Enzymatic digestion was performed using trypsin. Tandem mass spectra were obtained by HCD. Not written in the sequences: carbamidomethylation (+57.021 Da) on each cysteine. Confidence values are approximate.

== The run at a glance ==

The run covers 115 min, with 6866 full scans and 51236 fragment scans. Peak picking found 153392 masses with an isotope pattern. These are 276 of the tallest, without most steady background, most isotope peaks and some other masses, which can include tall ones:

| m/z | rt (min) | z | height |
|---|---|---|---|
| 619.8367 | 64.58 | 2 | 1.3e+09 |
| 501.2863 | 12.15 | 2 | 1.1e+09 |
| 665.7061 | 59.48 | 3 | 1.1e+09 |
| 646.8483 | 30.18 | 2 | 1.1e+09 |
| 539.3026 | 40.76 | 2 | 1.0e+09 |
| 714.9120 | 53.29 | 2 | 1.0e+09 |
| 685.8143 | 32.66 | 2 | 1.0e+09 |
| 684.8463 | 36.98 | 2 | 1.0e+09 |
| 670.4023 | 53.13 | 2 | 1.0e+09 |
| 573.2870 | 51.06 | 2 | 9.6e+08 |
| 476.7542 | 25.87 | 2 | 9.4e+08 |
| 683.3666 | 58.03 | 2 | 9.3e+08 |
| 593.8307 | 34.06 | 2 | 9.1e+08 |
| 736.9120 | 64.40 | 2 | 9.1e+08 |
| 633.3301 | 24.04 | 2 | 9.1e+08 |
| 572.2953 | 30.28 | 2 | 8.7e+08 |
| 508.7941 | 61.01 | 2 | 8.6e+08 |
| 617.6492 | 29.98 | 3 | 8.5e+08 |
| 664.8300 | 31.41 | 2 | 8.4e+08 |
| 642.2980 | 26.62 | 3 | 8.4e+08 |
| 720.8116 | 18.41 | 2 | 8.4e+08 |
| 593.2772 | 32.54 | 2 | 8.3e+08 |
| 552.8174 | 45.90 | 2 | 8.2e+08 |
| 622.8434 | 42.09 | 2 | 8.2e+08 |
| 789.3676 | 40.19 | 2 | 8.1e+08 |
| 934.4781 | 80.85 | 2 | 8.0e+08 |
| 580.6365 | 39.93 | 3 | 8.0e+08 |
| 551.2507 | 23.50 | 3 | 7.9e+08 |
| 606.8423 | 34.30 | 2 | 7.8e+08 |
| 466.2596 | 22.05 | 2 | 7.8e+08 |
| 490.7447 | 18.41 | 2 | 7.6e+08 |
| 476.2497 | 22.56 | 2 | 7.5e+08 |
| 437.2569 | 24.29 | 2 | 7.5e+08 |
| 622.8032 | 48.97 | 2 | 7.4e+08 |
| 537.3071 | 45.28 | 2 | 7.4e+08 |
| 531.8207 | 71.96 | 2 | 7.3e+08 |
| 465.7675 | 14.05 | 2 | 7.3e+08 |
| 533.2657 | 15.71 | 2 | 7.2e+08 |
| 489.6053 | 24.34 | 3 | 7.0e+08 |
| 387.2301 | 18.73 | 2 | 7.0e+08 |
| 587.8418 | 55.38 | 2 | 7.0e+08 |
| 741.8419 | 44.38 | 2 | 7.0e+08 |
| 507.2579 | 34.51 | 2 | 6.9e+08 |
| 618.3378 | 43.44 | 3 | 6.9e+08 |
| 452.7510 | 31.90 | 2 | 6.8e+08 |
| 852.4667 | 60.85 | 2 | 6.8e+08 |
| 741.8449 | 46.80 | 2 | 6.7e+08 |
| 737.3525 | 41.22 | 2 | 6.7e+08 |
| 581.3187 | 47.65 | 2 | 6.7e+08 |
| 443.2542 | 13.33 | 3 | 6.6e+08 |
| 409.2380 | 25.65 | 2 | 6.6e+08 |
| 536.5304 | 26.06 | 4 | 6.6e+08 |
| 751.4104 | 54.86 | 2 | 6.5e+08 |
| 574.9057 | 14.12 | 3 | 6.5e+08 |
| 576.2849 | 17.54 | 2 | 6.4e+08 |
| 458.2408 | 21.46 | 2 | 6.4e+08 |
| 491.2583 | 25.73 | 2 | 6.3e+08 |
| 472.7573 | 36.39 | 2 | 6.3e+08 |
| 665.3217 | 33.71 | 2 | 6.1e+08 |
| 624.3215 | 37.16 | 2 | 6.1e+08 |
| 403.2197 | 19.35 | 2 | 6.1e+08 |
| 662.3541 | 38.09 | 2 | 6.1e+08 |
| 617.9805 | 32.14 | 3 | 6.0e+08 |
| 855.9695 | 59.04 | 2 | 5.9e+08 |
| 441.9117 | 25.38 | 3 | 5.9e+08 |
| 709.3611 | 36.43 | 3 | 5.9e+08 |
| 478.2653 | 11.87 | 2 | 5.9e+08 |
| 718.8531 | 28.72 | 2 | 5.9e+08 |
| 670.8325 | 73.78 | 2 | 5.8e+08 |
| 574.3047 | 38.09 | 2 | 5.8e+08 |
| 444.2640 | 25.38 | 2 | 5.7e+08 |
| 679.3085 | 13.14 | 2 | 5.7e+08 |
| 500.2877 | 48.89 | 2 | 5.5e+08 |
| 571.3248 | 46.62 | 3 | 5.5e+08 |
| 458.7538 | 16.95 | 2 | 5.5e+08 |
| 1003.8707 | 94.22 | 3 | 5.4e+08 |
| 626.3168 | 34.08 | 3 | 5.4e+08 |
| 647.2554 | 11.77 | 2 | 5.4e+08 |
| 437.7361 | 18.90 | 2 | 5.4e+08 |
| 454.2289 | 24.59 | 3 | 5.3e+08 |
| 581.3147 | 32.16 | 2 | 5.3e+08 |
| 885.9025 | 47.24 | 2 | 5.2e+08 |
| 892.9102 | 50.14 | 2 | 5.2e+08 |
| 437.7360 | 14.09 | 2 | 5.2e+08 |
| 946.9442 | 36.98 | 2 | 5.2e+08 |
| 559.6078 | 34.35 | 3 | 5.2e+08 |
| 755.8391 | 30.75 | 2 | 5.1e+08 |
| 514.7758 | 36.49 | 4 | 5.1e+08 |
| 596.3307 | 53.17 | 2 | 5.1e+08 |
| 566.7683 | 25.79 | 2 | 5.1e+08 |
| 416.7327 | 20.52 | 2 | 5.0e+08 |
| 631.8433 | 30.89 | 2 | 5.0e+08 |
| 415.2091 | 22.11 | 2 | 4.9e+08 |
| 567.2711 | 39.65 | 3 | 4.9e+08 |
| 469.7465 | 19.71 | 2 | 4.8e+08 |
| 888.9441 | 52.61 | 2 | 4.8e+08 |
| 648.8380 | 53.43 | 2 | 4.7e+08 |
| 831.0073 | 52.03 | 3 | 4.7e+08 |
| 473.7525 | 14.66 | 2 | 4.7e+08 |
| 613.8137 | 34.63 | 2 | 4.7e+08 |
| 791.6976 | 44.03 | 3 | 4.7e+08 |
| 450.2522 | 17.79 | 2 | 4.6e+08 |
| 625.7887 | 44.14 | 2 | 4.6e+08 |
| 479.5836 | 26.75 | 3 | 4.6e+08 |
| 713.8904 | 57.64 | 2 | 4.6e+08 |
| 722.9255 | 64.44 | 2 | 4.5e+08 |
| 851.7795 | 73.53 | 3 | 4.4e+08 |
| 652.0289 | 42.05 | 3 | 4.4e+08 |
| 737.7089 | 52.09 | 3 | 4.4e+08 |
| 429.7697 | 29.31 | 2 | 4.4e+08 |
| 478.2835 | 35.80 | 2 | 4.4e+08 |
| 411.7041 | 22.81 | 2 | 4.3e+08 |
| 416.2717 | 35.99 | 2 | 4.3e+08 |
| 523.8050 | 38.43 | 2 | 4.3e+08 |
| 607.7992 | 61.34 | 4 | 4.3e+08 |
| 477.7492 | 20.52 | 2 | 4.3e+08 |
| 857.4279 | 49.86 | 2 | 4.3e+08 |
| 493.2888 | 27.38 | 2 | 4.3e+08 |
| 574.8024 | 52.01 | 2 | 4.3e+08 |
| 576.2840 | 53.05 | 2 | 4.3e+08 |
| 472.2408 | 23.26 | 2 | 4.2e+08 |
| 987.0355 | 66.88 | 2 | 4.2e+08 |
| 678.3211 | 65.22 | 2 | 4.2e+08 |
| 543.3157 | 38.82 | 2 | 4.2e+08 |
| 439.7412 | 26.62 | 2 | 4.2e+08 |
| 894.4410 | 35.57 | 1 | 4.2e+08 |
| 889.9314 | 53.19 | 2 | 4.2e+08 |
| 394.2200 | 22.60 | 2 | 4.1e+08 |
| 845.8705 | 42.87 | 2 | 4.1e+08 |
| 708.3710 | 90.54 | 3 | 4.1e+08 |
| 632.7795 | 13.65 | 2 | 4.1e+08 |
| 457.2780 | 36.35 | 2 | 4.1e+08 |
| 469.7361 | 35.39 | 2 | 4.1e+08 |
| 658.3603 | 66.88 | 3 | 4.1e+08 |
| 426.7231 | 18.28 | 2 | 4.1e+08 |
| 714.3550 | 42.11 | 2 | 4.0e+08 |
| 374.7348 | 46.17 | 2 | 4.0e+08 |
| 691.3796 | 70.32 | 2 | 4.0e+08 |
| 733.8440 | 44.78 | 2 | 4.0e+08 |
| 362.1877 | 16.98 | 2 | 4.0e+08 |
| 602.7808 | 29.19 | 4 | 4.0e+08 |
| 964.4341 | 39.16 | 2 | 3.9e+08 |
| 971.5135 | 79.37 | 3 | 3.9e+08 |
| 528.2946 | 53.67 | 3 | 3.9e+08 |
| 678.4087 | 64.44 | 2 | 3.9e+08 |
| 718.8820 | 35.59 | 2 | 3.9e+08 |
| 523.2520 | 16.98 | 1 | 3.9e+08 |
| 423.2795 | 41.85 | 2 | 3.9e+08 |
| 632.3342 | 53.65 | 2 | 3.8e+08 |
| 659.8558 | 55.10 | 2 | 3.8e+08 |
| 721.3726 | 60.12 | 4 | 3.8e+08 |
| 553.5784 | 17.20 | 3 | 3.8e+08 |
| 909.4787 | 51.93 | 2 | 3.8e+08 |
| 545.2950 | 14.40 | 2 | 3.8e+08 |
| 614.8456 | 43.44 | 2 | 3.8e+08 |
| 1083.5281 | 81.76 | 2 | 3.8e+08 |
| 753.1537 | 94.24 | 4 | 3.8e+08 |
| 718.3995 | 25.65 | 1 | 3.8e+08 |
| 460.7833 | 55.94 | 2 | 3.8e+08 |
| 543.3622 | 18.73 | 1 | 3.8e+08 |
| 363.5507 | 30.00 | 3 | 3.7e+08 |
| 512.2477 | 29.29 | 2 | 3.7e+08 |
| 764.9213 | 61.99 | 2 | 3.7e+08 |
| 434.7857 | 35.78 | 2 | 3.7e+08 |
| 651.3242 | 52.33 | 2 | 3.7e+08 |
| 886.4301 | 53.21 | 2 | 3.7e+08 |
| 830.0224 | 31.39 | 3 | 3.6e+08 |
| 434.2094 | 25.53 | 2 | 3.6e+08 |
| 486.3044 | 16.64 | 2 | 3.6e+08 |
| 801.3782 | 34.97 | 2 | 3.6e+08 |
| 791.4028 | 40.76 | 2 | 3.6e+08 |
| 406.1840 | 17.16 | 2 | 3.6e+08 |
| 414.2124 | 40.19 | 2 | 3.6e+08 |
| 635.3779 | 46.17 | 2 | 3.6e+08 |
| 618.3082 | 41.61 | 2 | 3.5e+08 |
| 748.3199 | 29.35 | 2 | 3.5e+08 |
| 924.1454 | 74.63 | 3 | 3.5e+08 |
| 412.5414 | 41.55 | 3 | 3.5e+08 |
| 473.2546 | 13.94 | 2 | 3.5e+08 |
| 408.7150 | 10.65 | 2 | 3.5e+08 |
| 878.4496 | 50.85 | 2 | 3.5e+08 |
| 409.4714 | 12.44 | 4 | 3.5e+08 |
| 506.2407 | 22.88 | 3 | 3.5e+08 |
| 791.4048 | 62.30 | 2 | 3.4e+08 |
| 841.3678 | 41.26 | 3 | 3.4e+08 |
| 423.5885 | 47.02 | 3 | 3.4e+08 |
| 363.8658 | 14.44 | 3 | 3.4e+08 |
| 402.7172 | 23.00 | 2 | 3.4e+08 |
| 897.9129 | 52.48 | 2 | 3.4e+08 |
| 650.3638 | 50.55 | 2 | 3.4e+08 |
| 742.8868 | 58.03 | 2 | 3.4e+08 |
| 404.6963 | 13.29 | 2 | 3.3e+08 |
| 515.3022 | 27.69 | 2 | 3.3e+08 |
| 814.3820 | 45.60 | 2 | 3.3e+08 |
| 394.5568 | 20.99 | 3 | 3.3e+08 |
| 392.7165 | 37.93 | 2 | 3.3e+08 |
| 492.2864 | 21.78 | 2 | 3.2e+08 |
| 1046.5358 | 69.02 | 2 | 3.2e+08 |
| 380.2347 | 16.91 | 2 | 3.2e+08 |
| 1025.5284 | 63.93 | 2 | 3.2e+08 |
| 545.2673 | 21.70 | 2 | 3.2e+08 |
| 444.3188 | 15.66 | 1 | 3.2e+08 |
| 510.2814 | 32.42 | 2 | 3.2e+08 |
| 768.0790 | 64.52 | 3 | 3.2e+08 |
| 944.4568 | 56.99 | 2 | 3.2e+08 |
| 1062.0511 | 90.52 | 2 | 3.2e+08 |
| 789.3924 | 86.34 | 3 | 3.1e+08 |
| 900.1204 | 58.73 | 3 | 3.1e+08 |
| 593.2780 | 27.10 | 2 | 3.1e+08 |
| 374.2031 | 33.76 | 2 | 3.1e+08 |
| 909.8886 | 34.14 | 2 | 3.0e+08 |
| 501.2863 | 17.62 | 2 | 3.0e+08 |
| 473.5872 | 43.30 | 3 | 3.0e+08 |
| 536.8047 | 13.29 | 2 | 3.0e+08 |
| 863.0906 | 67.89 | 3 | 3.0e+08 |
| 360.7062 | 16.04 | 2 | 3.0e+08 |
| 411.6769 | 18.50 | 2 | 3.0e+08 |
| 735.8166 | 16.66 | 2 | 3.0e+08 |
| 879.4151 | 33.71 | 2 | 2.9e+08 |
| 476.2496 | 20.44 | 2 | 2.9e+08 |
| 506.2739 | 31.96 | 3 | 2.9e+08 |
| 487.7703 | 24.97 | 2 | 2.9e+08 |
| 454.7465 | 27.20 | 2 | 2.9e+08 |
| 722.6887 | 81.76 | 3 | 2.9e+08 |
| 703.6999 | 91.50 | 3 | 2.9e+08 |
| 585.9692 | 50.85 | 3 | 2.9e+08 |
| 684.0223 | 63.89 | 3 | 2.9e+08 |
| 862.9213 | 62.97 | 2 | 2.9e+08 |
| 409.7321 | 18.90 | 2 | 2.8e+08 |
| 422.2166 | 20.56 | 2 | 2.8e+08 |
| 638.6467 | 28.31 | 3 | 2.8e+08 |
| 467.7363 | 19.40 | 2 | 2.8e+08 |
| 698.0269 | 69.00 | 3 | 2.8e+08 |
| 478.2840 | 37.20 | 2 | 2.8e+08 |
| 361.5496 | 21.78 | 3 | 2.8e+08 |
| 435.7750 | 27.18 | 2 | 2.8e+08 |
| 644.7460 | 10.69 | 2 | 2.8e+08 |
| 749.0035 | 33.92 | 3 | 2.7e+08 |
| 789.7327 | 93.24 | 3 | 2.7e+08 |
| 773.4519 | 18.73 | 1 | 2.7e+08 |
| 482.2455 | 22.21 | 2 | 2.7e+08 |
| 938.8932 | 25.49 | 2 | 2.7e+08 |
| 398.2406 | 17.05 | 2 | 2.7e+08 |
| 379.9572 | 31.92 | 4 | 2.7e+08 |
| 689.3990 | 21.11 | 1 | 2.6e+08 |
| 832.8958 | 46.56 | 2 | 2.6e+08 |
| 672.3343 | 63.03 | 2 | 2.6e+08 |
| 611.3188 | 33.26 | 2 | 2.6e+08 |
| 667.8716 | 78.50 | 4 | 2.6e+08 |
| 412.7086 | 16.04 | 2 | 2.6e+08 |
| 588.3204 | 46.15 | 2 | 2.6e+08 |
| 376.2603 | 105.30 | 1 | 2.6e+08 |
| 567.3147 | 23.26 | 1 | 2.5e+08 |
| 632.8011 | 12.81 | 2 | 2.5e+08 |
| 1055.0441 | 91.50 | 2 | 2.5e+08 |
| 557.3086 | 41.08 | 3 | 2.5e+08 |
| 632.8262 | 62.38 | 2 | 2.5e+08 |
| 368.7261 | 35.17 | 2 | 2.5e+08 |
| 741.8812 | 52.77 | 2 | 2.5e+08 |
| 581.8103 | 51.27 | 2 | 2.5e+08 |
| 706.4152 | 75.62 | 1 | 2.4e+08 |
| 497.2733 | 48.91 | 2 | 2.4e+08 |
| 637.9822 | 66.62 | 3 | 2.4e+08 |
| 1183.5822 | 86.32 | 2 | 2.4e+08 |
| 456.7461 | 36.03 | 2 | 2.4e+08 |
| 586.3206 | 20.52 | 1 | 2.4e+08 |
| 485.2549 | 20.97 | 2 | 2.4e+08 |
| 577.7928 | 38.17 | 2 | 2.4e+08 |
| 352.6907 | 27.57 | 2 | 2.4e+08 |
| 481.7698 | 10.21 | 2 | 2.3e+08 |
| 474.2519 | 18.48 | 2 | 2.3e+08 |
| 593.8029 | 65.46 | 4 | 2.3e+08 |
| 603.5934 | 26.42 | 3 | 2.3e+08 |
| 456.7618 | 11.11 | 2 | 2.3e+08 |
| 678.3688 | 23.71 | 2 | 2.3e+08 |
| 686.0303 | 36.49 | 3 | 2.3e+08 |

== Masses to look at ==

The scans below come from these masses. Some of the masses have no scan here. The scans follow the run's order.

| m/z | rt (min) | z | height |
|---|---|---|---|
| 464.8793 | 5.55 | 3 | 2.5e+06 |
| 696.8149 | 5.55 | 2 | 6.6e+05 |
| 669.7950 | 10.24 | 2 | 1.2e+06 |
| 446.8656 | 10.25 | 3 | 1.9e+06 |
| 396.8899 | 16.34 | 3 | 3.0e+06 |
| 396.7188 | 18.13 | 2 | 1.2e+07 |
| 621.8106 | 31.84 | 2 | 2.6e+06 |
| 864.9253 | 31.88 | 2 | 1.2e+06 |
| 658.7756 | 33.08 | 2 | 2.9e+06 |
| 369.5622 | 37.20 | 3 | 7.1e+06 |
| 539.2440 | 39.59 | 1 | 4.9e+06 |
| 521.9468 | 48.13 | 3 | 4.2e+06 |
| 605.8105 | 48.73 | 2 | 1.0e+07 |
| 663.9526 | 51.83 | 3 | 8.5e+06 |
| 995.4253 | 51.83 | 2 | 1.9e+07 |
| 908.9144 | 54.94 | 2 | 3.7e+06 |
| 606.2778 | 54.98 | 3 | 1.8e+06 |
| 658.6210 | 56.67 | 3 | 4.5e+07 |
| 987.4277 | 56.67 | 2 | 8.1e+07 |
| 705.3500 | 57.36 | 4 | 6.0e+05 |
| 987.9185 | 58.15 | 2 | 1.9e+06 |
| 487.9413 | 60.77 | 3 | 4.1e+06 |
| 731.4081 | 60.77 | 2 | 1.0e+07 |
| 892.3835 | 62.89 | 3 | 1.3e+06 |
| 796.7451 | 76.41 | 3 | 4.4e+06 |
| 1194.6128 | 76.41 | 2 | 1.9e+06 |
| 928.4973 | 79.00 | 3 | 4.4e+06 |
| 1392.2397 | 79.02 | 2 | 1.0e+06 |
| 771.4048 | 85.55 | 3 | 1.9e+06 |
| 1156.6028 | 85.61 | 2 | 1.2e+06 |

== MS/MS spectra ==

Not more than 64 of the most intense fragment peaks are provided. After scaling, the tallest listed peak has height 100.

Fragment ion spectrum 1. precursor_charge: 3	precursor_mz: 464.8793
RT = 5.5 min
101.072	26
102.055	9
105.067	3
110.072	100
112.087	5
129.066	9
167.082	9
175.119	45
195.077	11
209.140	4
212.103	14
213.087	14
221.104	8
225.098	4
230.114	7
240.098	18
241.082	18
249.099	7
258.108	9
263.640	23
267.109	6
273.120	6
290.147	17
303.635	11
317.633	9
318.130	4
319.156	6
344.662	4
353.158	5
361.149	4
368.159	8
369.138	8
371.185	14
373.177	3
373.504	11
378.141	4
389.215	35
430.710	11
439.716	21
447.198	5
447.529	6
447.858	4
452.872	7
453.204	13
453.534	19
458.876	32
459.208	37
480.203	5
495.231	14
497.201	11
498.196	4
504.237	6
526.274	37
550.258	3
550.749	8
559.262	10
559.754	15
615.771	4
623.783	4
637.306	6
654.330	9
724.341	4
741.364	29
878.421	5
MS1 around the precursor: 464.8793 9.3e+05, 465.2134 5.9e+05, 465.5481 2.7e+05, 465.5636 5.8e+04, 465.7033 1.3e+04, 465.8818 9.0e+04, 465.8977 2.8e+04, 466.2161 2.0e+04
Sequence: QEQEHSQHVDR [confident]
Identified fragments: a1 at 101.07, immonium E at 102.06, immonium H at 110.07, immonium R-NH3 at 112.09, y1 at 175.12, int. HS at 225.10, a2 at 230.11, b2-H2O at 240.10, b2-NH3 at 241.08, int. EH-H2O at 249.10, b2 at 258.11, y4(2+) at 263.64, int. EH at 267.11, y2-NH3 at 273.12, y2 at 290.15, b5-H2O(2+) at 317.63, y5-NH3(2+) at 319.16, int. HSQ at 353.16, b6-H2O(2+) at 361.15, b3-H2O at 368.16, b3-NH3 at 369.14, y6(2+) at 371.19, y3 at 389.22, y7-H2O(2+) at 430.71, y7(2+) at 439.72, parent-H2O(3+) at 458.88, parent-NH3(3+) at 459.21, y8-H2O(2+) at 495.23, b4-H2O at 497.20, y8(2+) at 504.24, y4 at 526.27, y9-H2O(2+) at 559.26, y9-NH3(2+) at 559.75, y10-H2O(2+) at 623.78, y5-NH3 at 637.31, y5 at 654.33, y6-NH3 at 724.34, y6 at 741.36, y7 at 878.42

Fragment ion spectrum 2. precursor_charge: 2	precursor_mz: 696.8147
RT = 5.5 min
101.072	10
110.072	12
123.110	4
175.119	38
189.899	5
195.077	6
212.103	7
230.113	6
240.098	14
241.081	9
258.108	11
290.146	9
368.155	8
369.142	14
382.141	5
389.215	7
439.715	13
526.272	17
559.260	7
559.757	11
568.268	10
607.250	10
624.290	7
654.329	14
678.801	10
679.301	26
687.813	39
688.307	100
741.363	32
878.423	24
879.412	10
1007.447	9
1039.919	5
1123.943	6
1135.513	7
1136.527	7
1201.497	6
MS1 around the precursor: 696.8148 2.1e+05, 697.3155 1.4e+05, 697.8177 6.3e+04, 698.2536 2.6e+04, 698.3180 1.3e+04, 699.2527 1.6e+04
Same neutral mass as scan 1, in a different charge state and at about the same time. Recurring here: scan 1's y1, y2, y3, y4, y5, y6, y7 and y7(2+).
Sequence: QEQEHSQHVDR [confident]
Identified fragments: a1 at 101.07, immonium H at 110.07, y1 at 175.12, a2 at 230.11, b2-H2O at 240.10, b2-NH3 at 241.08, b2 at 258.11, y2 at 290.15, b3-H2O at 368.16, b3-NH3 at 369.14, y3 at 389.22, y7(2+) at 439.72, y4 at 526.27, y9-H2O(2+) at 559.26, y9-NH3(2+) at 559.76, y9(2+) at 568.27, y5 at 654.33, parent-H2O(2+) at 687.81, parent-NH3(2+) at 688.31, y6 at 741.36, y7 at 878.42, y9 at 1135.51, b10-NH3 at 1201.50

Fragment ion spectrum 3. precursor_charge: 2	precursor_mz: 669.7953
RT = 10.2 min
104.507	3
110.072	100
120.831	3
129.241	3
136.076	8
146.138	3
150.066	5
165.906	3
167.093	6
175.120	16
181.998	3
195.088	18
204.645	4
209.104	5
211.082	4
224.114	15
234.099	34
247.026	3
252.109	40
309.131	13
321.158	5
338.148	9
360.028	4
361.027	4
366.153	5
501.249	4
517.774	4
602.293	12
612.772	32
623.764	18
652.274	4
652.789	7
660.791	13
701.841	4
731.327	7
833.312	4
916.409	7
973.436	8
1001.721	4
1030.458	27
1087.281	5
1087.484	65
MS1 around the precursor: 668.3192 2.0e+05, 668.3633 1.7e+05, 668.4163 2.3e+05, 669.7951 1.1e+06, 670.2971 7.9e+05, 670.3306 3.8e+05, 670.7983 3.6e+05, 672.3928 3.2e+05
Sequence: GGHGGGGQETYYR [confident]
Identified fragments: immonium H at 110.07, immonium Y at 136.08, int. GH-CO at 167.09, y1 at 175.12, int. GH at 195.09, a3 at 224.11, b3-H2O at 234.10, b3 at 252.11, b4 at 309.13, y2-NH3 at 321.16, b5 at 366.15, y3 at 501.25, y4 at 602.29, y11(2+) at 612.77, parent-H2O(2+) at 660.79, y5 at 731.33, y7 at 916.41, y8 at 973.44, y9 at 1030.46, y10 at 1087.48

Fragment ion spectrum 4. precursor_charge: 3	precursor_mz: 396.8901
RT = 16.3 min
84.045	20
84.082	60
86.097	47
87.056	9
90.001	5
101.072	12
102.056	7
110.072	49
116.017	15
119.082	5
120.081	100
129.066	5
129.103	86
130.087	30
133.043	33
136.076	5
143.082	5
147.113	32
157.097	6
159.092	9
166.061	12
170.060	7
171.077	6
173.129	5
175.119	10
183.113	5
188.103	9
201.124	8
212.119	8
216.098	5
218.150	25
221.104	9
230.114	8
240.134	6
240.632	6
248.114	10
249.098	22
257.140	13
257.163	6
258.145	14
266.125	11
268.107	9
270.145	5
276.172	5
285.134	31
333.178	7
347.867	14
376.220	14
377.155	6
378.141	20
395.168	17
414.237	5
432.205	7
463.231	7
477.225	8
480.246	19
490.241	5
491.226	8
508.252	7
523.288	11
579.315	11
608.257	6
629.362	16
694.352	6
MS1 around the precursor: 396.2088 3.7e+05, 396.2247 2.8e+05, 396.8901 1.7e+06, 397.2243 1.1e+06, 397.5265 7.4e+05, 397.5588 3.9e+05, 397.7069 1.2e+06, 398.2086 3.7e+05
Sequence: FHFKPTQGVK [probable]
Identified fragments: immonium Q-NH3 at 84.05, immonium K-NH3 at 84.08, immonium Q at 101.07, immonium H at 110.07, immonium F at 120.08, y1-H2O at 129.10, y1-NH3 at 130.09, y1 at 147.11, a2 at 257.14, y5-NH3(2+) at 258.15, b2 at 285.13, y9(3+) at 347.87, y4-NH3 at 414.24, b3 at 432.21, b8-H2O(2+) at 463.23, y6 at 629.36

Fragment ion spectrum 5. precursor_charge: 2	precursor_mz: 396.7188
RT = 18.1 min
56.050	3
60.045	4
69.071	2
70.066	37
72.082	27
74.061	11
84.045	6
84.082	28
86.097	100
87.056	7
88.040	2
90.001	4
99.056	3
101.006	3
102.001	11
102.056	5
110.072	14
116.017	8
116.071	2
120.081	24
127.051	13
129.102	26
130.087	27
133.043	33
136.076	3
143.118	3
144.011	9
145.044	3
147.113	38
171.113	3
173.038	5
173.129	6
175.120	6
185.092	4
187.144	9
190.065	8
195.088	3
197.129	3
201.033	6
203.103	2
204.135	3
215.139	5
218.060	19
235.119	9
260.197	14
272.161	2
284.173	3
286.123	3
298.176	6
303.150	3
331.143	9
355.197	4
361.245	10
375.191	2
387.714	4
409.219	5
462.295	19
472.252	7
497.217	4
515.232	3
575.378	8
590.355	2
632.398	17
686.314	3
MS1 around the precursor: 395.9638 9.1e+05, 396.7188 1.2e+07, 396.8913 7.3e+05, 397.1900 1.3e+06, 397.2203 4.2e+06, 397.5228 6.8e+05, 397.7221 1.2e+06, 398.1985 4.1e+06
Sequence: CGLTTLK [confident]
Identified fragments: immonium T at 74.06, immonium K-NH3 at 84.08, immonium L/I at 86.10, y1-H2O at 129.10, y1-NH3 at 130.09, a1 at 133.04, int. GL-CO at 143.12, y1 at 147.11, int. GL at 171.11, int. TT-H2O at 185.09, int. LT-CO at 187.14, a2 at 190.07, int. LT-H2O at 197.13, int. TT at 203.10, int. LT at 215.14, b2 at 218.06, y2 at 260.20, int. GLT at 272.16, a3 at 303.15, b3 at 331.14, y3 at 361.25, parent-H2O(2+) at 387.71, y4 at 462.30, b5-H2O at 515.23, y5 at 575.38, y6 at 632.40

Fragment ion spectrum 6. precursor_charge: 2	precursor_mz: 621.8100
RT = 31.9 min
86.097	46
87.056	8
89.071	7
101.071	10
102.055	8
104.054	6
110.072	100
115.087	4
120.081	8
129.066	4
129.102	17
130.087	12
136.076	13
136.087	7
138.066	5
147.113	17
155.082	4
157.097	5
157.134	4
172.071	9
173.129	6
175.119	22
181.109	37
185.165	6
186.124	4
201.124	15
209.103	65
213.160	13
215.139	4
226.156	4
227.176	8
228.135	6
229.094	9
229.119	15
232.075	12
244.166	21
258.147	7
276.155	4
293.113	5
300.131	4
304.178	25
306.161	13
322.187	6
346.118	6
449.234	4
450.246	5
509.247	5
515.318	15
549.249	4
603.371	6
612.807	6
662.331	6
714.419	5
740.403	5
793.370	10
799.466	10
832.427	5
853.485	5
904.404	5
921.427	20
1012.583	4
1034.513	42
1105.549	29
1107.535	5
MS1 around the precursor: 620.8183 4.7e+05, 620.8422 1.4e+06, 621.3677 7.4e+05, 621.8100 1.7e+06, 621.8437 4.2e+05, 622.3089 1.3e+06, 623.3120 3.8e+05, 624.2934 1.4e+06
Sequence: HALQMLNEMR [confident]
Identified fragments: immonium L/I at 86.10, immonium N at 87.06, immonium Q at 101.07, immonium E at 102.06, immonium M at 104.05, immonium H at 110.07, y1 at 175.12, a2 at 181.11, b2 at 209.10, int. LN at 228.14, b3-H2O at 304.18, y2 at 306.16, b3 at 322.19, b4 at 450.25, y8-NH3(2+) at 509.25, y4 at 549.25, parent-H2O(2+) at 612.81, y5 at 662.33, y6 at 793.37, y7-NH3 at 904.40, y7 at 921.43, y8 at 1034.51, y9 at 1105.55

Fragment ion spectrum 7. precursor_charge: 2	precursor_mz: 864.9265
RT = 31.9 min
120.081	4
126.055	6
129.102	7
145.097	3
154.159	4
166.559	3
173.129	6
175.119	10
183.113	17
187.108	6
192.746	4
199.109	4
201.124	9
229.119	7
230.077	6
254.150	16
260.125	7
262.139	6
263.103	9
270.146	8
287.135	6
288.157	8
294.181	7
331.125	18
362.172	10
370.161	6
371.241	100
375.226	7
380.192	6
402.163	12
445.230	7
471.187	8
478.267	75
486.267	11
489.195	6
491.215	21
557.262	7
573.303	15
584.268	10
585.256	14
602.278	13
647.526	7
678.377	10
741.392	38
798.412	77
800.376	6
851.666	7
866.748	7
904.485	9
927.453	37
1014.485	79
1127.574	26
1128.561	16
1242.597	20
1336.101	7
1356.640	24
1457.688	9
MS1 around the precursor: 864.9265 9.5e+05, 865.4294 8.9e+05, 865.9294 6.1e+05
Sequence: ISATNDLSEGPASDPVR [confident]
Identified fragments: a2 at 173.13, y1 at 175.12, b2-H2O at 183.11, b2 at 201.12, int. DL at 229.12, int. ND at 230.08, b3-H2O at 254.15, int. SAT at 260.13, int. ATN at 287.14, int. TND at 331.13, y3 at 371.24, int. ATND at 402.16, y4 at 486.27, y5 at 573.30, b6-H2O at 584.27, b6-NH3 at 585.26, b6 at 602.28, y7 at 741.39, y8 at 798.41, y9 at 927.45, y10 at 1014.49, y11 at 1127.57, y12 at 1242.60, y13 at 1356.64, y14 at 1457.69

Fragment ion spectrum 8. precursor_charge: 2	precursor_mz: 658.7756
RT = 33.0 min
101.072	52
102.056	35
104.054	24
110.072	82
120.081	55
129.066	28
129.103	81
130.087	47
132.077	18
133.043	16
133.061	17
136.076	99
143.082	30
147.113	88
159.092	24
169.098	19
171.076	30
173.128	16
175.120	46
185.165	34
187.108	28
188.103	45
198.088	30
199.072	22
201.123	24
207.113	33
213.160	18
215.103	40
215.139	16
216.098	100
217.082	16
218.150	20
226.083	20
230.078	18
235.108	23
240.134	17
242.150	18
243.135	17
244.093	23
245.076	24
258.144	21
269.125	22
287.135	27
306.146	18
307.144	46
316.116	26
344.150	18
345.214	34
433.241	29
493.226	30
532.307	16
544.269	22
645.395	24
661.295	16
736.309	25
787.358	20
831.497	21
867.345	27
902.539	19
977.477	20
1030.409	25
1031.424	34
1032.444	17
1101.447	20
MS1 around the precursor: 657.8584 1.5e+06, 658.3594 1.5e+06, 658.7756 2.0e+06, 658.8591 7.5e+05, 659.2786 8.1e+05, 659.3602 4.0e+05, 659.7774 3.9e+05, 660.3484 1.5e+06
Sequence: NTAYMNEWCK [confident]
Identified fragments: immonium E at 102.06, immonium M at 104.05, y1-H2O at 129.10, y1-NH3 at 130.09, immonium C(cam) at 133.04, immonium Y at 136.08, y1 at 147.11, immonium W at 159.09, a2 at 188.10, b2-H2O at 198.09, b2-NH3 at 199.07, b2 at 216.10, b3-H2O at 269.13, b3 at 287.14, y2 at 307.14, y3 at 493.23, y5 at 736.31, y6 at 867.35, y7 at 1030.41, y8 at 1101.45
Another precursor seems to contribute: VDEAASVLVSAQK/2 at m/z 658.86, with b2 at 215.10, y4 at 433.24, y5 at 532.31, y6 at 645.40, y8 at 831.50

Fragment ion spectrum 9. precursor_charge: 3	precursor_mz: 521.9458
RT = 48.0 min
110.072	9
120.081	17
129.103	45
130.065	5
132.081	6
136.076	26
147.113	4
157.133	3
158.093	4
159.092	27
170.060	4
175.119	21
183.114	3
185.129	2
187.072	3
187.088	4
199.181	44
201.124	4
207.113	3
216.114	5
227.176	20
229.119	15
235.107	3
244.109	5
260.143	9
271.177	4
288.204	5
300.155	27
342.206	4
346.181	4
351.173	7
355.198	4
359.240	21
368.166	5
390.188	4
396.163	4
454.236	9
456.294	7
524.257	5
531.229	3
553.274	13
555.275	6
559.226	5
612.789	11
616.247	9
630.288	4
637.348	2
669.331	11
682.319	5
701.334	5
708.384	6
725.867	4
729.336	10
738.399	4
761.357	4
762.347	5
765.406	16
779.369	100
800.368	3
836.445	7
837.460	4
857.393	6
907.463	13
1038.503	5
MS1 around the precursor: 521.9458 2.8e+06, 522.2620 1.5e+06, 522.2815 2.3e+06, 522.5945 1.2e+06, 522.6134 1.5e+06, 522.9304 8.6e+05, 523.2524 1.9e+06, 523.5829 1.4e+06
Sequence: LLLDAMKPEGSSFR [confident]
Identified fragments: immonium F at 120.08, y1-NH3 at 158.09, y1 at 175.12, int. DA at 187.07, a2 at 199.18, int. LD-CO at 201.12, int. SF-CO at 207.11, b2 at 227.18, int. LD at 229.12, int. SF at 235.11, int. MK at 260.14, int. LDA at 300.16, int. KPE at 355.20, y7(2+) at 390.19, y8(2+) at 454.24, y5 at 553.27, y10(2+) at 555.28, y11(2+) at 612.79, y12(2+) at 669.33, y6 at 682.32, y13(2+) at 725.87, y7-H2O at 761.36, y7-NH3 at 762.35, y7 at 779.37, y8 at 907.46, y9 at 1038.50

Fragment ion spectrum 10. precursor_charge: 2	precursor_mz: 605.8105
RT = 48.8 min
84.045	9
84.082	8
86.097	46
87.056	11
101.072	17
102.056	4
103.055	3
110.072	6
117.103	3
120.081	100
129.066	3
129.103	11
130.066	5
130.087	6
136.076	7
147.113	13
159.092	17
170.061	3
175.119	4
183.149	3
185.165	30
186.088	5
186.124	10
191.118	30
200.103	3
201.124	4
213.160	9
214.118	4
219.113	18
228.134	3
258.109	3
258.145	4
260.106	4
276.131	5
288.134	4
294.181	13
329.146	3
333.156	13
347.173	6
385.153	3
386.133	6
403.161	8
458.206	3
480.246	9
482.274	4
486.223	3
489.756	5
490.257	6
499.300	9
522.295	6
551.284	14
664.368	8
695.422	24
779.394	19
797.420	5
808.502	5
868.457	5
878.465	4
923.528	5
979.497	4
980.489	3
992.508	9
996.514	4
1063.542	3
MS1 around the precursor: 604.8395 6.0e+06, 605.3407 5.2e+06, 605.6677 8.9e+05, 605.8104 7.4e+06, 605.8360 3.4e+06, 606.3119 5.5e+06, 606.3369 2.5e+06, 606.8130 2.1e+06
Sequence: FANVDIAGEFK [confident]
Identified fragments: immonium E-H2O at 84.05, immonium K-NH3 at 84.08, immonium L/I at 86.10, immonium N at 87.06, int. AG-CO at 101.07, immonium E at 102.06, immonium F at 120.08, int. AG at 129.07, y1-H2O at 129.10, y1-NH3 at 130.09, y1 at 147.11, int. AN at 186.09, int. NV-CO at 186.12, a2 at 191.12, int. NV at 214.12, b2 at 219.11, int. AGE at 258.11, y2 at 294.18, int. NVD at 329.15, b3 at 333.16, y4 at 480.25, y5 at 551.28, y6 at 664.37, y7 at 779.39, y8 at 878.47, y9 at 992.51, y10 at 1063.54

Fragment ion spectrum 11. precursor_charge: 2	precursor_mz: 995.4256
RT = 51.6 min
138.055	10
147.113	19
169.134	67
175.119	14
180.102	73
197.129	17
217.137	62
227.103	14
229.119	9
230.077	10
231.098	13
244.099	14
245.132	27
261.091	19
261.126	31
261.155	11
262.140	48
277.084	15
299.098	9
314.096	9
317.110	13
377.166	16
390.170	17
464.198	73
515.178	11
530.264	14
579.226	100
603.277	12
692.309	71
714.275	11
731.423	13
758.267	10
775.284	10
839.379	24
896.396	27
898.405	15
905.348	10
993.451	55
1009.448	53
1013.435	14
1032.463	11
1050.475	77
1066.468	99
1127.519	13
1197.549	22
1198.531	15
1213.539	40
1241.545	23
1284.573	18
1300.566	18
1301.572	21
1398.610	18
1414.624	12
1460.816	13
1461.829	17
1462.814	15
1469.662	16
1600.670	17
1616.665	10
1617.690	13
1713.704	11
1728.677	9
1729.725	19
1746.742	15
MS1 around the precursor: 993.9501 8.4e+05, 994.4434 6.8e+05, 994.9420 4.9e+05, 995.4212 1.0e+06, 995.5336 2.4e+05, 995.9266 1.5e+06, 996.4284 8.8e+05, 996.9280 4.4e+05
Sequence: LM[Oxidation]ESDNSFGPGFLDSDDK [confident]
Identified fragments: y1 at 147.11, b2-CH4SO at 197.13, int. LD at 229.12, int. DN at 230.08, b2 at 261.13, y2 at 262.14, int. M[Oxidation]E at 277.08, int. SDN-H2O at 299.10, int. SDN at 317.11, y3 at 377.17, b3 at 390.17, y4 at 464.20, int. PGFLD at 530.26, y5 at 579.23, y6 at 692.31, y7 at 839.38, y8 at 896.40, y9 at 993.45, y10-H2O at 1032.46, y10 at 1050.48, y11 at 1197.55, y12 at 1284.57, y13 at 1398.61, y15 at 1600.67, y16 at 1729.73

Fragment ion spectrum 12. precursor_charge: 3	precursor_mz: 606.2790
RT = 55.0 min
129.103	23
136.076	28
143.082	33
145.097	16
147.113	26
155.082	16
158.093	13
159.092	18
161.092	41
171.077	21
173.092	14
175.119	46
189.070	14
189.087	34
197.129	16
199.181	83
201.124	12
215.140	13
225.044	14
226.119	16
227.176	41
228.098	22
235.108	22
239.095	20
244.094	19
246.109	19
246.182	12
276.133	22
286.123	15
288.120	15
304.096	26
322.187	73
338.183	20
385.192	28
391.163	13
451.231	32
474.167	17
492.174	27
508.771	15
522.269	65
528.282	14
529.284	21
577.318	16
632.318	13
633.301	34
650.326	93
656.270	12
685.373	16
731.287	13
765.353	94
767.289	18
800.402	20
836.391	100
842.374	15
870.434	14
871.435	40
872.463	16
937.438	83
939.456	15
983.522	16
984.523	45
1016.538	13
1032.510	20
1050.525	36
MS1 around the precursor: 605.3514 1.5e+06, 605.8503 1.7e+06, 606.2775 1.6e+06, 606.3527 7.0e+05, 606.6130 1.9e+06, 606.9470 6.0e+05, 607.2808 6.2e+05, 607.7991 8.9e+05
Sequence: STGMDFQLTADQAEFR [confident]
Identified fragments: int. TA-CO at 145.10, int. TA-H2O at 155.08, y1-NH3 at 158.09, a2 at 161.09, b2-H2O at 171.08, int. TA at 173.09, y1 at 175.12, int. GM at 189.07, b2 at 189.09, int. LT-H2O at 197.13, int. LT at 215.14, y3(2+) at 226.12, b3-H2O at 228.10, int. DQ at 244.09, b3 at 246.11, int. FQ at 276.13, int. TAD at 288.12, int. GMD at 304.10, y2 at 322.19, int. DFQ at 391.16, y3 at 451.23, b5-H2O at 474.17, b5 at 492.17, y4 at 522.27, y5-H2O at 632.32, y5-NH3 at 633.30, y5 at 650.33, y6 at 765.35, y7 at 836.39, y8 at 937.44, y9-H2O at 1032.51, y9 at 1050.53

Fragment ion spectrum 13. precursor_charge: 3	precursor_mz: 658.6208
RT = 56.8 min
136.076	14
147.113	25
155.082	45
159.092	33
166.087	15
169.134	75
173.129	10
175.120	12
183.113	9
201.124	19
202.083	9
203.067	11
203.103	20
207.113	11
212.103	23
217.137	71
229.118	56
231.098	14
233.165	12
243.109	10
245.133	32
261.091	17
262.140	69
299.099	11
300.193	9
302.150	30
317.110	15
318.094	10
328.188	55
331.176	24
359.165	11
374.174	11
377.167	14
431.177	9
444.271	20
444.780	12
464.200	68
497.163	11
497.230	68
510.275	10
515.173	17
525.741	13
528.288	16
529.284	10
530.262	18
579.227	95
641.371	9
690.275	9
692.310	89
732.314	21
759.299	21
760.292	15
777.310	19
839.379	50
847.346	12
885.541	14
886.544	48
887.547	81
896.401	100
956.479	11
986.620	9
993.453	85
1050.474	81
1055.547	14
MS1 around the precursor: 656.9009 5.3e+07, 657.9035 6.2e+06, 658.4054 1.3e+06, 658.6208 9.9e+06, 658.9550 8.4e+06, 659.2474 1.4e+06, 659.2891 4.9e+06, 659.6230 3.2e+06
Compared with scan 11, this peptide measures about 16.00 Da lighter. The peaks in common include that scan's y3, y4, y5, y6, y7, y8, y9 and y10. Moved by the same mass: that scan's b2 to 245.13, b3 to 374.17.
Sequence: LMESDNSFGPGFLDSDDK [confident]
Identified fragments: y1 at 147.11, int. GP at 155.08, int. LD-CO at 201.12, int. NS at 202.08, int. SD at 203.07, int. GPG at 212.10, a2 at 217.14, int. LD at 229.12, b2 at 245.13, int. ME at 261.09, y2 at 262.14, int. SDN-H2O at 299.10, int. FGP at 302.15, int. SDN at 317.11, int. DSD at 318.09, b3 at 374.17, y3 at 377.17, int. LDSD at 431.18, y4 at 464.20, y9(2+) at 497.23, y10(2+) at 525.74, int. PGFLD at 530.26, y5 at 579.23, b6 at 690.28, y6 at 692.31, b7-H2O at 759.30, b7 at 777.31, y7 at 839.38, y8 at 896.40, y9 at 993.45, y10 at 1050.47

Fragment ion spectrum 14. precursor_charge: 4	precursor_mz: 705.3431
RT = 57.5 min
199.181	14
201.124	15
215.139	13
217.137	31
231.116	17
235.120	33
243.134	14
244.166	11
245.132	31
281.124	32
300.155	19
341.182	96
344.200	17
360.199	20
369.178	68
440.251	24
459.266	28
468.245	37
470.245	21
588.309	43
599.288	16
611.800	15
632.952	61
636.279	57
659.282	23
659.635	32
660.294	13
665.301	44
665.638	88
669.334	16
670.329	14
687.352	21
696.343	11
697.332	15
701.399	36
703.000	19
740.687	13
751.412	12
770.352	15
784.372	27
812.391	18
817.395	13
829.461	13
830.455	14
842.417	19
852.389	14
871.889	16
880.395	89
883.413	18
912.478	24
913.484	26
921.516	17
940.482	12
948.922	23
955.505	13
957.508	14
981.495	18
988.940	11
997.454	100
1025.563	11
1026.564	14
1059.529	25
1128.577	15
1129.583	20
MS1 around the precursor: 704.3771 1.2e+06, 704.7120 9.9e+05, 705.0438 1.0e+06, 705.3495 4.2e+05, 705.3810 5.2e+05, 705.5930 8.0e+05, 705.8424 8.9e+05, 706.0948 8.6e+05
Sequence: [Gln->pyro-Glu]-QSGLVMLLPHGYEGMGPEHSSARPER [probable]
Identified fragments: a4 at 341.18, int. LVM at 344.20, b4 at 369.18, a5 at 440.25, b5 at 468.25, y8(2+) at 470.25, b6 at 599.29, y11(2+) at 611.80, y17(3+) at 632.95, y18(3+) at 665.30, y18(3+) M+1 at 665.64, b13-NH3(2+) at 696.34, y19(3+) at 703.00, y20(3+) at 740.69, y14(2+) at 770.35, y21(3+) at 784.37, y22(3+) at 817.40, y16-NH3(2+) at 871.89, y16(2+) at 880.40, y17(2+) at 948.92, y18-NH3(2+) at 988.94, y18(2+) at 997.45
Another precursor seems to contribute: KIENQIGELEQQLEVANR/3 at m/z 704.38, with y3 at 360.20, y4 at 459.27, y5 at 588.31, y6 at 701.40, b8 at 912.48, y8 at 957.51, b9 at 1025.56

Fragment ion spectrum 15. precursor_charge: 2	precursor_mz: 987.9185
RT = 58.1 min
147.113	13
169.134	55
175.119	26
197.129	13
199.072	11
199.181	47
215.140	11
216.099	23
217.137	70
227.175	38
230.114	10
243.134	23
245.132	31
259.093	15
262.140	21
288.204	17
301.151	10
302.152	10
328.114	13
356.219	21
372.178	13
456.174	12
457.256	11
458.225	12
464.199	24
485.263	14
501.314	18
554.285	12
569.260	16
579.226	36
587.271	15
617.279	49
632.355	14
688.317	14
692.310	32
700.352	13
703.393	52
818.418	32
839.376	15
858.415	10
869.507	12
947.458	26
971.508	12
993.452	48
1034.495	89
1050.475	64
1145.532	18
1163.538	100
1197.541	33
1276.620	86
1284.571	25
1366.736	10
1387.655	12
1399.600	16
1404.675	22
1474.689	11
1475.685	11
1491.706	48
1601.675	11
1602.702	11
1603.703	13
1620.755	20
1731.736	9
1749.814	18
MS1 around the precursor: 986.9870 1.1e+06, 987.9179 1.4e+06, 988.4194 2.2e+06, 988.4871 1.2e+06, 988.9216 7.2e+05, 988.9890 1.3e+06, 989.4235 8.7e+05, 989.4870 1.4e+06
Against scan 13, this peptide measures about 0.98 Da heavier. The peaks in common include scan 13's y1, y2, y4, y5, y6, y7, y9 and y10.
Sequence: LMESDN[Deamidated]SFGPGFLDSDDK [confident]
Identified fragments: y1 at 147.11, a2 at 217.14, b2 at 245.13, y2 at 262.14, int. FGP at 302.15, y4 at 464.20, y5 at 579.23, y6 at 692.31, y7 at 839.38, y9 at 993.45, y10 at 1050.48, y11 at 1197.54, y12 at 1284.57, y13 at 1399.60

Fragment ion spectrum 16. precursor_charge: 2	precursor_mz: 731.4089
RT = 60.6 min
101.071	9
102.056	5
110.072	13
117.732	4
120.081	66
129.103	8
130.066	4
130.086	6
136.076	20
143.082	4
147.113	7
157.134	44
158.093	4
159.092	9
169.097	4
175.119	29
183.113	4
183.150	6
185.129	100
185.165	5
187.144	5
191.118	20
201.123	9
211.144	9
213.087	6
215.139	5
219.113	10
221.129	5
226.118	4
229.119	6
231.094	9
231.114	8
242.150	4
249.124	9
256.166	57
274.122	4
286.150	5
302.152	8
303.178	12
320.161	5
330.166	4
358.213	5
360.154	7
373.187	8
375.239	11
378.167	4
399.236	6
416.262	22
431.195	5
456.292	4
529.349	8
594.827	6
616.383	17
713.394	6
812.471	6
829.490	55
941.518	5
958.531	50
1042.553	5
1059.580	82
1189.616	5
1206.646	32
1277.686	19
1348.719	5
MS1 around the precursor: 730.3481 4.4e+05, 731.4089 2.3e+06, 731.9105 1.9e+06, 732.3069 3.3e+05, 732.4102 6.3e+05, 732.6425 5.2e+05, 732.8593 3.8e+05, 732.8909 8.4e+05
Sequence: LAAFTEVNSILQR [confident]
Identified fragments: immonium Q at 101.07, immonium E at 102.06, immonium F at 120.08, int. AA at 143.08, a2 at 157.13, y1-NH3 at 158.09, y1 at 175.12, int. SI-H2O at 183.11, b2 at 185.13, int. AF-CO at 191.12, int. SI at 201.12, int. AF at 219.11, int. FT-CO at 221.13, int. EV at 229.12, int. FT-H2O at 231.11, int. LQ at 242.15, int. FT at 249.12, b3 at 256.17, y2-NH3 at 286.15, int. AFT-H2O at 302.15, y2 at 303.18, int. AFT at 320.16, int. TEV at 330.17, int. FTE-H2O at 360.15, int. FTE at 378.17, y3-NH3 at 399.24, y3 at 416.26, y4 at 529.35, y10-H2O(2+) at 594.83, y5 at 616.38, y6-NH3 at 713.39, y7-NH3 at 812.47, y7 at 829.49, y8 at 958.53, y9-NH3 at 1042.55, y9 at 1059.58, y10-NH3 at 1189.62, y10 at 1206.65, y11 at 1277.69, y12 at 1348.72

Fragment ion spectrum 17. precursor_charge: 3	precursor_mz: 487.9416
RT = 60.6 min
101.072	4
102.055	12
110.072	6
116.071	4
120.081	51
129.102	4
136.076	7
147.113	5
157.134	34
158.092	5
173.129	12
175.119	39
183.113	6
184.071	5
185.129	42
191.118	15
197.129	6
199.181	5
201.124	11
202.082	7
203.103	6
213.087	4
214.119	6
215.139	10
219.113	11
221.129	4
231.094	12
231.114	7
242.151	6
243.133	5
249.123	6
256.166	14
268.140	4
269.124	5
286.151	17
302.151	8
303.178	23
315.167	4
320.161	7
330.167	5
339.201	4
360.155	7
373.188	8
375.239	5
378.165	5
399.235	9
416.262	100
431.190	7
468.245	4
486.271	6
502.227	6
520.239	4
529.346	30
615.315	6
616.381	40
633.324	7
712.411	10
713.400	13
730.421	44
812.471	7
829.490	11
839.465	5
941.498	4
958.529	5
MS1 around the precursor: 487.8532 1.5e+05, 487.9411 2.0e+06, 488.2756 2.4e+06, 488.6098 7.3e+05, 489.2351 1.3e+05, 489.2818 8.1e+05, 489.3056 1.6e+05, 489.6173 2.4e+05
Same neutral mass as scan 16, at another charge and at about the same time. Shared peaks include scan 16's b3, y1, y2, y3, y4, y5, y7 and y8.
Sequence: LAAFTEVNSILQR [confident]
Identified fragments: immonium Q at 101.07, immonium E at 102.06, immonium F at 120.08, a2 at 157.13, y1-NH3 at 158.09, int. SI-CO at 173.13, y1 at 175.12, int. SI-H2O at 183.11, int. NS-H2O at 184.07, b2 at 185.13, int. AF-CO at 191.12, int. SI at 201.12, int. NS at 202.08, int. VN at 214.12, int. AF at 219.11, int. FT-CO at 221.13, int. FT-H2O at 231.11, int. LQ at 242.15, int. FT at 249.12, b3 at 256.17, y2-NH3 at 286.15, int. AFT-H2O at 302.15, y2 at 303.18, int. NSI at 315.17, int. AFT at 320.16, int. TEV at 330.17, int. FTE-H2O at 360.16, int. FTE at 378.17, y3-NH3 at 399.24, y3 at 416.26, b5-H2O at 486.27, y4 at 529.35, b6-H2O at 615.32, y5 at 616.38, b6 at 633.32, y6-H2O at 712.41, y6-NH3 at 713.40, y6 at 730.42, y7-NH3 at 812.47, y7 at 829.49, y8-NH3 at 941.50, y8 at 958.53

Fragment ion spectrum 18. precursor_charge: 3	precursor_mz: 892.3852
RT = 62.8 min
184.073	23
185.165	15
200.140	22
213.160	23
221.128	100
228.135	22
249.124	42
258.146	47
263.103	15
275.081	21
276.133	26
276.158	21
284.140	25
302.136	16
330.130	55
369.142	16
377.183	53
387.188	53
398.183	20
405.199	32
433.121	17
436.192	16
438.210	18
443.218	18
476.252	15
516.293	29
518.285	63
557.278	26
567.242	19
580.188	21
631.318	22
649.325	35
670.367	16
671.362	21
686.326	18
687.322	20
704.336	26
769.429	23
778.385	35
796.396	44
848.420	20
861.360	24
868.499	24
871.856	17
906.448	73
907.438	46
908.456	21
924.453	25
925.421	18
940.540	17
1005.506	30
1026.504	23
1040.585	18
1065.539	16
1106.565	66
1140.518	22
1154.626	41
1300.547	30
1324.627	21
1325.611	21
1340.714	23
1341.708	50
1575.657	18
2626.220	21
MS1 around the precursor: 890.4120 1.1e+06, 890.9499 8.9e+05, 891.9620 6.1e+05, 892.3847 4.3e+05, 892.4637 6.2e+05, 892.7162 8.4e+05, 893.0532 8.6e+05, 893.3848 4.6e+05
Sequence: TFQVGGNPWNCNCDTQFMLEEK [confident]
Identified fragments: int. QV-CO at 200.14, a2 at 221.13, int. QV at 228.14, b2 at 249.12, y2-H2O at 258.15, int. NC at 275.08, y2 at 276.16, int. PW at 284.14, b3 at 377.18, y3-H2O at 387.19, int. NPW at 398.18, y3 at 405.20, b4 at 476.25, y4 at 518.29, y5-H2O at 631.32, y5 at 649.33, b7-H2O at 686.33, b7-NH3 at 687.32, b7 at 704.34, y6-H2O at 778.39, y6 at 796.40, y7-H2O at 906.45, y7-NH3 at 907.44, y7 at 924.45, y9 at 1140.52, y10 at 1300.55
Another precursor seems to contribute: DDVIWNTAVVISHTGR/2 at m/z 891.96, with b3 at 330.13, b4 at 443.22, y5 at 557.28, y6 at 670.37, y7 at 769.43, y8 at 868.50, y10 at 1040.59, y11 at 1154.63, y12 at 1340.71

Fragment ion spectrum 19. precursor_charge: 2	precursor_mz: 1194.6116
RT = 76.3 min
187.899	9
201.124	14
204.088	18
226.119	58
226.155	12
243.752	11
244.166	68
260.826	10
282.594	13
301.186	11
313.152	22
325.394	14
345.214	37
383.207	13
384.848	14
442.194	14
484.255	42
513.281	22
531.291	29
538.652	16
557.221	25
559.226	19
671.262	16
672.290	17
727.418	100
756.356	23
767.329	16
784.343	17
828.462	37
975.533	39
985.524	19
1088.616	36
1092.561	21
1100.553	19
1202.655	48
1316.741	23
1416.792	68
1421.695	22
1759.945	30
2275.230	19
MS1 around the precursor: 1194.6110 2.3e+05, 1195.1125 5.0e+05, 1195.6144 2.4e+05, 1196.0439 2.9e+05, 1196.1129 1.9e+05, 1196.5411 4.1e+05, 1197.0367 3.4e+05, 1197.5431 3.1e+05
Sequence: TSPQSEDNLTLNIFTPVWTPK [confident]
Identified fragments: int. PQ at 226.12, y2-H2O at 226.16, y2 at 244.17, int. SPQ at 313.15, y3 at 345.21, int. PVW at 383.21, int. PQSE at 442.19, int. TPVW at 484.26, y4-H2O at 513.28, y4 at 531.29, int. PQSED at 557.22, int. PQSEDN at 671.26, y6 at 727.42, y7 at 828.46, y8 at 975.53, y9 at 1088.62, y10 at 1202.66, y12 at 1416.79

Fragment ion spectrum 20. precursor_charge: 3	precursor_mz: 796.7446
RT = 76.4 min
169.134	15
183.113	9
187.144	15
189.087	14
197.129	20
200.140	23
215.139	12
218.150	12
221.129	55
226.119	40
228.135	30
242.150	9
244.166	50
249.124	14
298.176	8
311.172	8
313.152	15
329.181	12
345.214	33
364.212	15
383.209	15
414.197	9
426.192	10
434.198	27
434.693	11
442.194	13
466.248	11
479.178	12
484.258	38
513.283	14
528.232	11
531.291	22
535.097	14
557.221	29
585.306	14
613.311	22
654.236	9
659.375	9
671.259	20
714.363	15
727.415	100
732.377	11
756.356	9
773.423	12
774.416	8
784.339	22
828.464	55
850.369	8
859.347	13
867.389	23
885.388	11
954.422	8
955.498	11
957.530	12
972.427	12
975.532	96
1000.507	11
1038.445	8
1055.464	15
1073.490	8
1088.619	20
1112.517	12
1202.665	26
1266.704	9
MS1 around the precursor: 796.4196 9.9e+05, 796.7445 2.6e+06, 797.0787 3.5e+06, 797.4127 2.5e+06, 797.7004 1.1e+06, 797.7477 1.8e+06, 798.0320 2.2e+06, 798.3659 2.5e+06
Same neutral mass as scan 19, at another charge and at about the same time. Recurring here: that scan's y2, y3, y4, y6, y7, y8, y9 and y10.
Sequence: TSPQSEDNLTLNIFTPVWTPK [confident]
Identified fragments: int. PV-CO at 169.13, int. LT-CO at 187.14, b2 at 189.09, int. PV at 197.13, int. NL-CO at 200.14, int. LT at 215.14, int. FT-CO at 221.13, int. PQ at 226.12, int. NL at 228.14, y2 at 244.17, int. FT at 249.12, int. TPV at 298.18, int. NLT-H2O at 311.17, int. SPQ at 313.15, int. NLT at 329.18, y3 at 345.21, y6(2+) at 364.21, int. PVW at 383.21, b4 at 414.20, int. PQSE at 442.19, int. TPVW at 484.26, y4-H2O at 513.28, y4 at 531.29, int. PQSED at 557.22, y6 at 727.42, y7 at 828.46, b8 at 859.35, b9-H2O at 954.42, y8-H2O at 957.53, b9 at 972.43, y8 at 975.53, b10-H2O at 1055.46, b10 at 1073.49, y9 at 1088.62, y10 at 1202.67

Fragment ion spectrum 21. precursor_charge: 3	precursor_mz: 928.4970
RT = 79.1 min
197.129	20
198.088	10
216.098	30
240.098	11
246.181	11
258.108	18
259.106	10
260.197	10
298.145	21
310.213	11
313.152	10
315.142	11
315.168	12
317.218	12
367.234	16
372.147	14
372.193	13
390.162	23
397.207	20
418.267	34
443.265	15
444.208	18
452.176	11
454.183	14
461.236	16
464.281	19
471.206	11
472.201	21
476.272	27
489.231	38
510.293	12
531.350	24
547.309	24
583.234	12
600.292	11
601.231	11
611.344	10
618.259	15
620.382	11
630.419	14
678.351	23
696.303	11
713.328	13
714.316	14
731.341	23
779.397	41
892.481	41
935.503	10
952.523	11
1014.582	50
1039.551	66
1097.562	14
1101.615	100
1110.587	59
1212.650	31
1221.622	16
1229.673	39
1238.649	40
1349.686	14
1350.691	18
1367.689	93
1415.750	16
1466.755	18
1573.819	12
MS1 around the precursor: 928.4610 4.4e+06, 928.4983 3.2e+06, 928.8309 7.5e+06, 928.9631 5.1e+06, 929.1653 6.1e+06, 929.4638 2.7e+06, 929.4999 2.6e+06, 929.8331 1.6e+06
Sequence: LSNGVEMPVIGLGTWQSSPAEVITAVK [confident]
Identified fragments: y2 at 246.18, int. SNG at 259.11, int. PVI at 310.21, b3 at 315.17, y3 at 317.22, int. PVIG at 367.23, b4 at 372.19, int. PAEV at 397.21, y4 at 418.27, y9(2+) at 464.28, int. PAEVI at 510.29, y5 at 531.35, b6 at 600.29, int. PAEVIT at 611.34, y6 at 630.42, b7-H2O at 713.33, b7-NH3 at 714.32, b7 at 731.34, y10 at 1014.58, b11 at 1097.56, y11 at 1101.62, y12-NH3 at 1212.65, y12 at 1229.67, y13 at 1415.75, y15 at 1573.82

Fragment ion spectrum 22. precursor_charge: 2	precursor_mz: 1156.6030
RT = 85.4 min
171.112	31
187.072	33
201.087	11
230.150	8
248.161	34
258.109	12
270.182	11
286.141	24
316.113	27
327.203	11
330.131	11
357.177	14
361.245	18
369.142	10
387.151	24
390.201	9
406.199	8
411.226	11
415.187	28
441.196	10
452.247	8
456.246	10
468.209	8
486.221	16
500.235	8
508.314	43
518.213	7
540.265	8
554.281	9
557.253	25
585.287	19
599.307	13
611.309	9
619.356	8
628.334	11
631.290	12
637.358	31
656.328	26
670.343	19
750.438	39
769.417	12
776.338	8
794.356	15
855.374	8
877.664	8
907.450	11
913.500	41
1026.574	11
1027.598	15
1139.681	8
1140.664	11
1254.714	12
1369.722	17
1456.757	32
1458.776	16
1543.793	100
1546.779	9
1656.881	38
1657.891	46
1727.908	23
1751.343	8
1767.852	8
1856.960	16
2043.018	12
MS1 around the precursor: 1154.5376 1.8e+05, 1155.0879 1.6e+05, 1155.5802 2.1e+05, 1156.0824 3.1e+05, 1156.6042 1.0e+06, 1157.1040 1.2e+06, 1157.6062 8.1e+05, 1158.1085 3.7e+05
Sequence: AVVGEEALSSDDLLYLEFLTK [confident]
Identified fragments: b2 at 171.11, int. GE at 187.07, int. EA at 201.09, y2-H2O at 230.15, y2 at 248.16, b3 at 270.18, int. VGE at 286.14, int. GEE at 316.11, b4 at 327.20, int. EEA at 330.13, y3 at 361.25, int. GEEA at 387.15, int. LEF at 390.20, int. YLE at 406.20, b5 at 456.25, y4 at 508.31, b6 at 585.29, y5-H2O at 619.36, a7 at 628.33, y5 at 637.36, b7 at 656.33, y6 at 750.44, b8 at 769.42, y7 at 913.50, y9 at 1139.68, y10 at 1254.71, y11 at 1369.72, y12 at 1456.76, y13 at 1543.79, y14 at 1656.88, y14 M+1 at 1657.89, y15 at 1727.91, y16 at 1856.96, y18 at 2043.02

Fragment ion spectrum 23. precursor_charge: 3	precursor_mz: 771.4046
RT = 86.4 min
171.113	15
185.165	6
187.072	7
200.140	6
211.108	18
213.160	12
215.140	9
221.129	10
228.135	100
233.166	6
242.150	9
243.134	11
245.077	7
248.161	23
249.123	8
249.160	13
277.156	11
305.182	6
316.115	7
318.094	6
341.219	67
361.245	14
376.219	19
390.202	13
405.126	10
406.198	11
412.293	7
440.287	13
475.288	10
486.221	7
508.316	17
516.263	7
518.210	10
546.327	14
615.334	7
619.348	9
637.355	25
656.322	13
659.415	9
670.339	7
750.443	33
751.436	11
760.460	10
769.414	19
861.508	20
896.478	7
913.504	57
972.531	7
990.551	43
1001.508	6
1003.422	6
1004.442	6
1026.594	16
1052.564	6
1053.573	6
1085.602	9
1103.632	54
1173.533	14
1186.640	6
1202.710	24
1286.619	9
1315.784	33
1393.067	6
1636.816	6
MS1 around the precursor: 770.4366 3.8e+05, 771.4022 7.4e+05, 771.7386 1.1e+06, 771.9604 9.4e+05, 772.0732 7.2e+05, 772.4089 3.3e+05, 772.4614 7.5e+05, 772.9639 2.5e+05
The same neutral mass as scan 22, at another charge. The peaks in common include scan 22's b7, b8, y2, y3, y4, y5, y6 and y7.
Sequence: AVVGEEALSSDDLLYLEFLTK [confident]
Identified fragments: b2 at 171.11, y2 at 248.16, int. GEE at 316.12, int. SDD at 318.09, y3 at 361.25, int. LEF at 390.20, int. SSDD at 405.13, int. YLE at 406.20, y4 at 508.32, y5-H2O at 619.35, y5 at 637.36, b7 at 656.32, y6 at 750.44, b8 at 769.41, y7-NH3 at 896.48, y7 at 913.50, y8 at 1026.59, b12 at 1173.53, b13 at 1286.62

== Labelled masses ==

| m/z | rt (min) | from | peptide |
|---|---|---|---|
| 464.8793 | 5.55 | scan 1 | QEQEHSQHVDR |
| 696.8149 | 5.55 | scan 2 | QEQEHSQHVDR |
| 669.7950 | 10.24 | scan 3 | GGHGGGGQETYYR |
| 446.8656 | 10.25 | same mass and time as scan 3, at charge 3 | GGHGGGGQETYYR |
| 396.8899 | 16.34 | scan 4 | FHFKPTQGVK |
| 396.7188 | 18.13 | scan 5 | CGLTTLK |
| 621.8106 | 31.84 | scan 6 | HALQMLNEMR |
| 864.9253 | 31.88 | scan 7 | ISATNDLSEGPASDPVR |
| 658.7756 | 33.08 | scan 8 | NTAYMNEWCK |
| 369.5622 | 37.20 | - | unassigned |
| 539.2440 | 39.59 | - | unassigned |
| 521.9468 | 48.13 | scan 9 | LLLDAMKPEGSSFR |
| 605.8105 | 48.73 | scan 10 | FANVDIAGEFK |
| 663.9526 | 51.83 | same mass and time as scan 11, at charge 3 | LM[Oxidation]ESDNSFGPGFLDSDDK |
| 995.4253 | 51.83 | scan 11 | LM[Oxidation]ESDNSFGPGFLDSDDK |
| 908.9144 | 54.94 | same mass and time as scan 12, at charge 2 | STGMDFQLTADQAEFR |
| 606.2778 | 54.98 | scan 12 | STGMDFQLTADQAEFR |
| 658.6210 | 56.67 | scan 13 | LMESDNSFGPGFLDSDDK |
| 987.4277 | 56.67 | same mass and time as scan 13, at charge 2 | LMESDNSFGPGFLDSDDK |
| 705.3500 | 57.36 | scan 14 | [Gln->pyro-Glu]-QSGLVMLLPHGYEGMGPEHSSARPER |
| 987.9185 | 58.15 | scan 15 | LMESDN[Deamidated]SFGPGFLDSDDK |
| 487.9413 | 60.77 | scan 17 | LAAFTEVNSILQR |
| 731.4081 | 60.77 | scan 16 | LAAFTEVNSILQR |
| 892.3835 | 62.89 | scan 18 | TFQVGGNPWNCNCDTQFMLEEK |
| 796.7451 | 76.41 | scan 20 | TSPQSEDNLTLNIFTPVWTPK |
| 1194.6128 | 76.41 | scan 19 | TSPQSEDNLTLNIFTPVWTPK |
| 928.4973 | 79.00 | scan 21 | LSNGVEMPVIGLGTWQSSPAEVITAVK |
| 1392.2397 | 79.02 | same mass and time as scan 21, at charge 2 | LSNGVEMPVIGLGTWQSSPAEVITAVK |
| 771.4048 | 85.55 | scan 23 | AVVGEEALSSDDLLYLEFLTK |
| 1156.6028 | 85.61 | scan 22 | AVVGEEALSSDDLLYLEFLTK |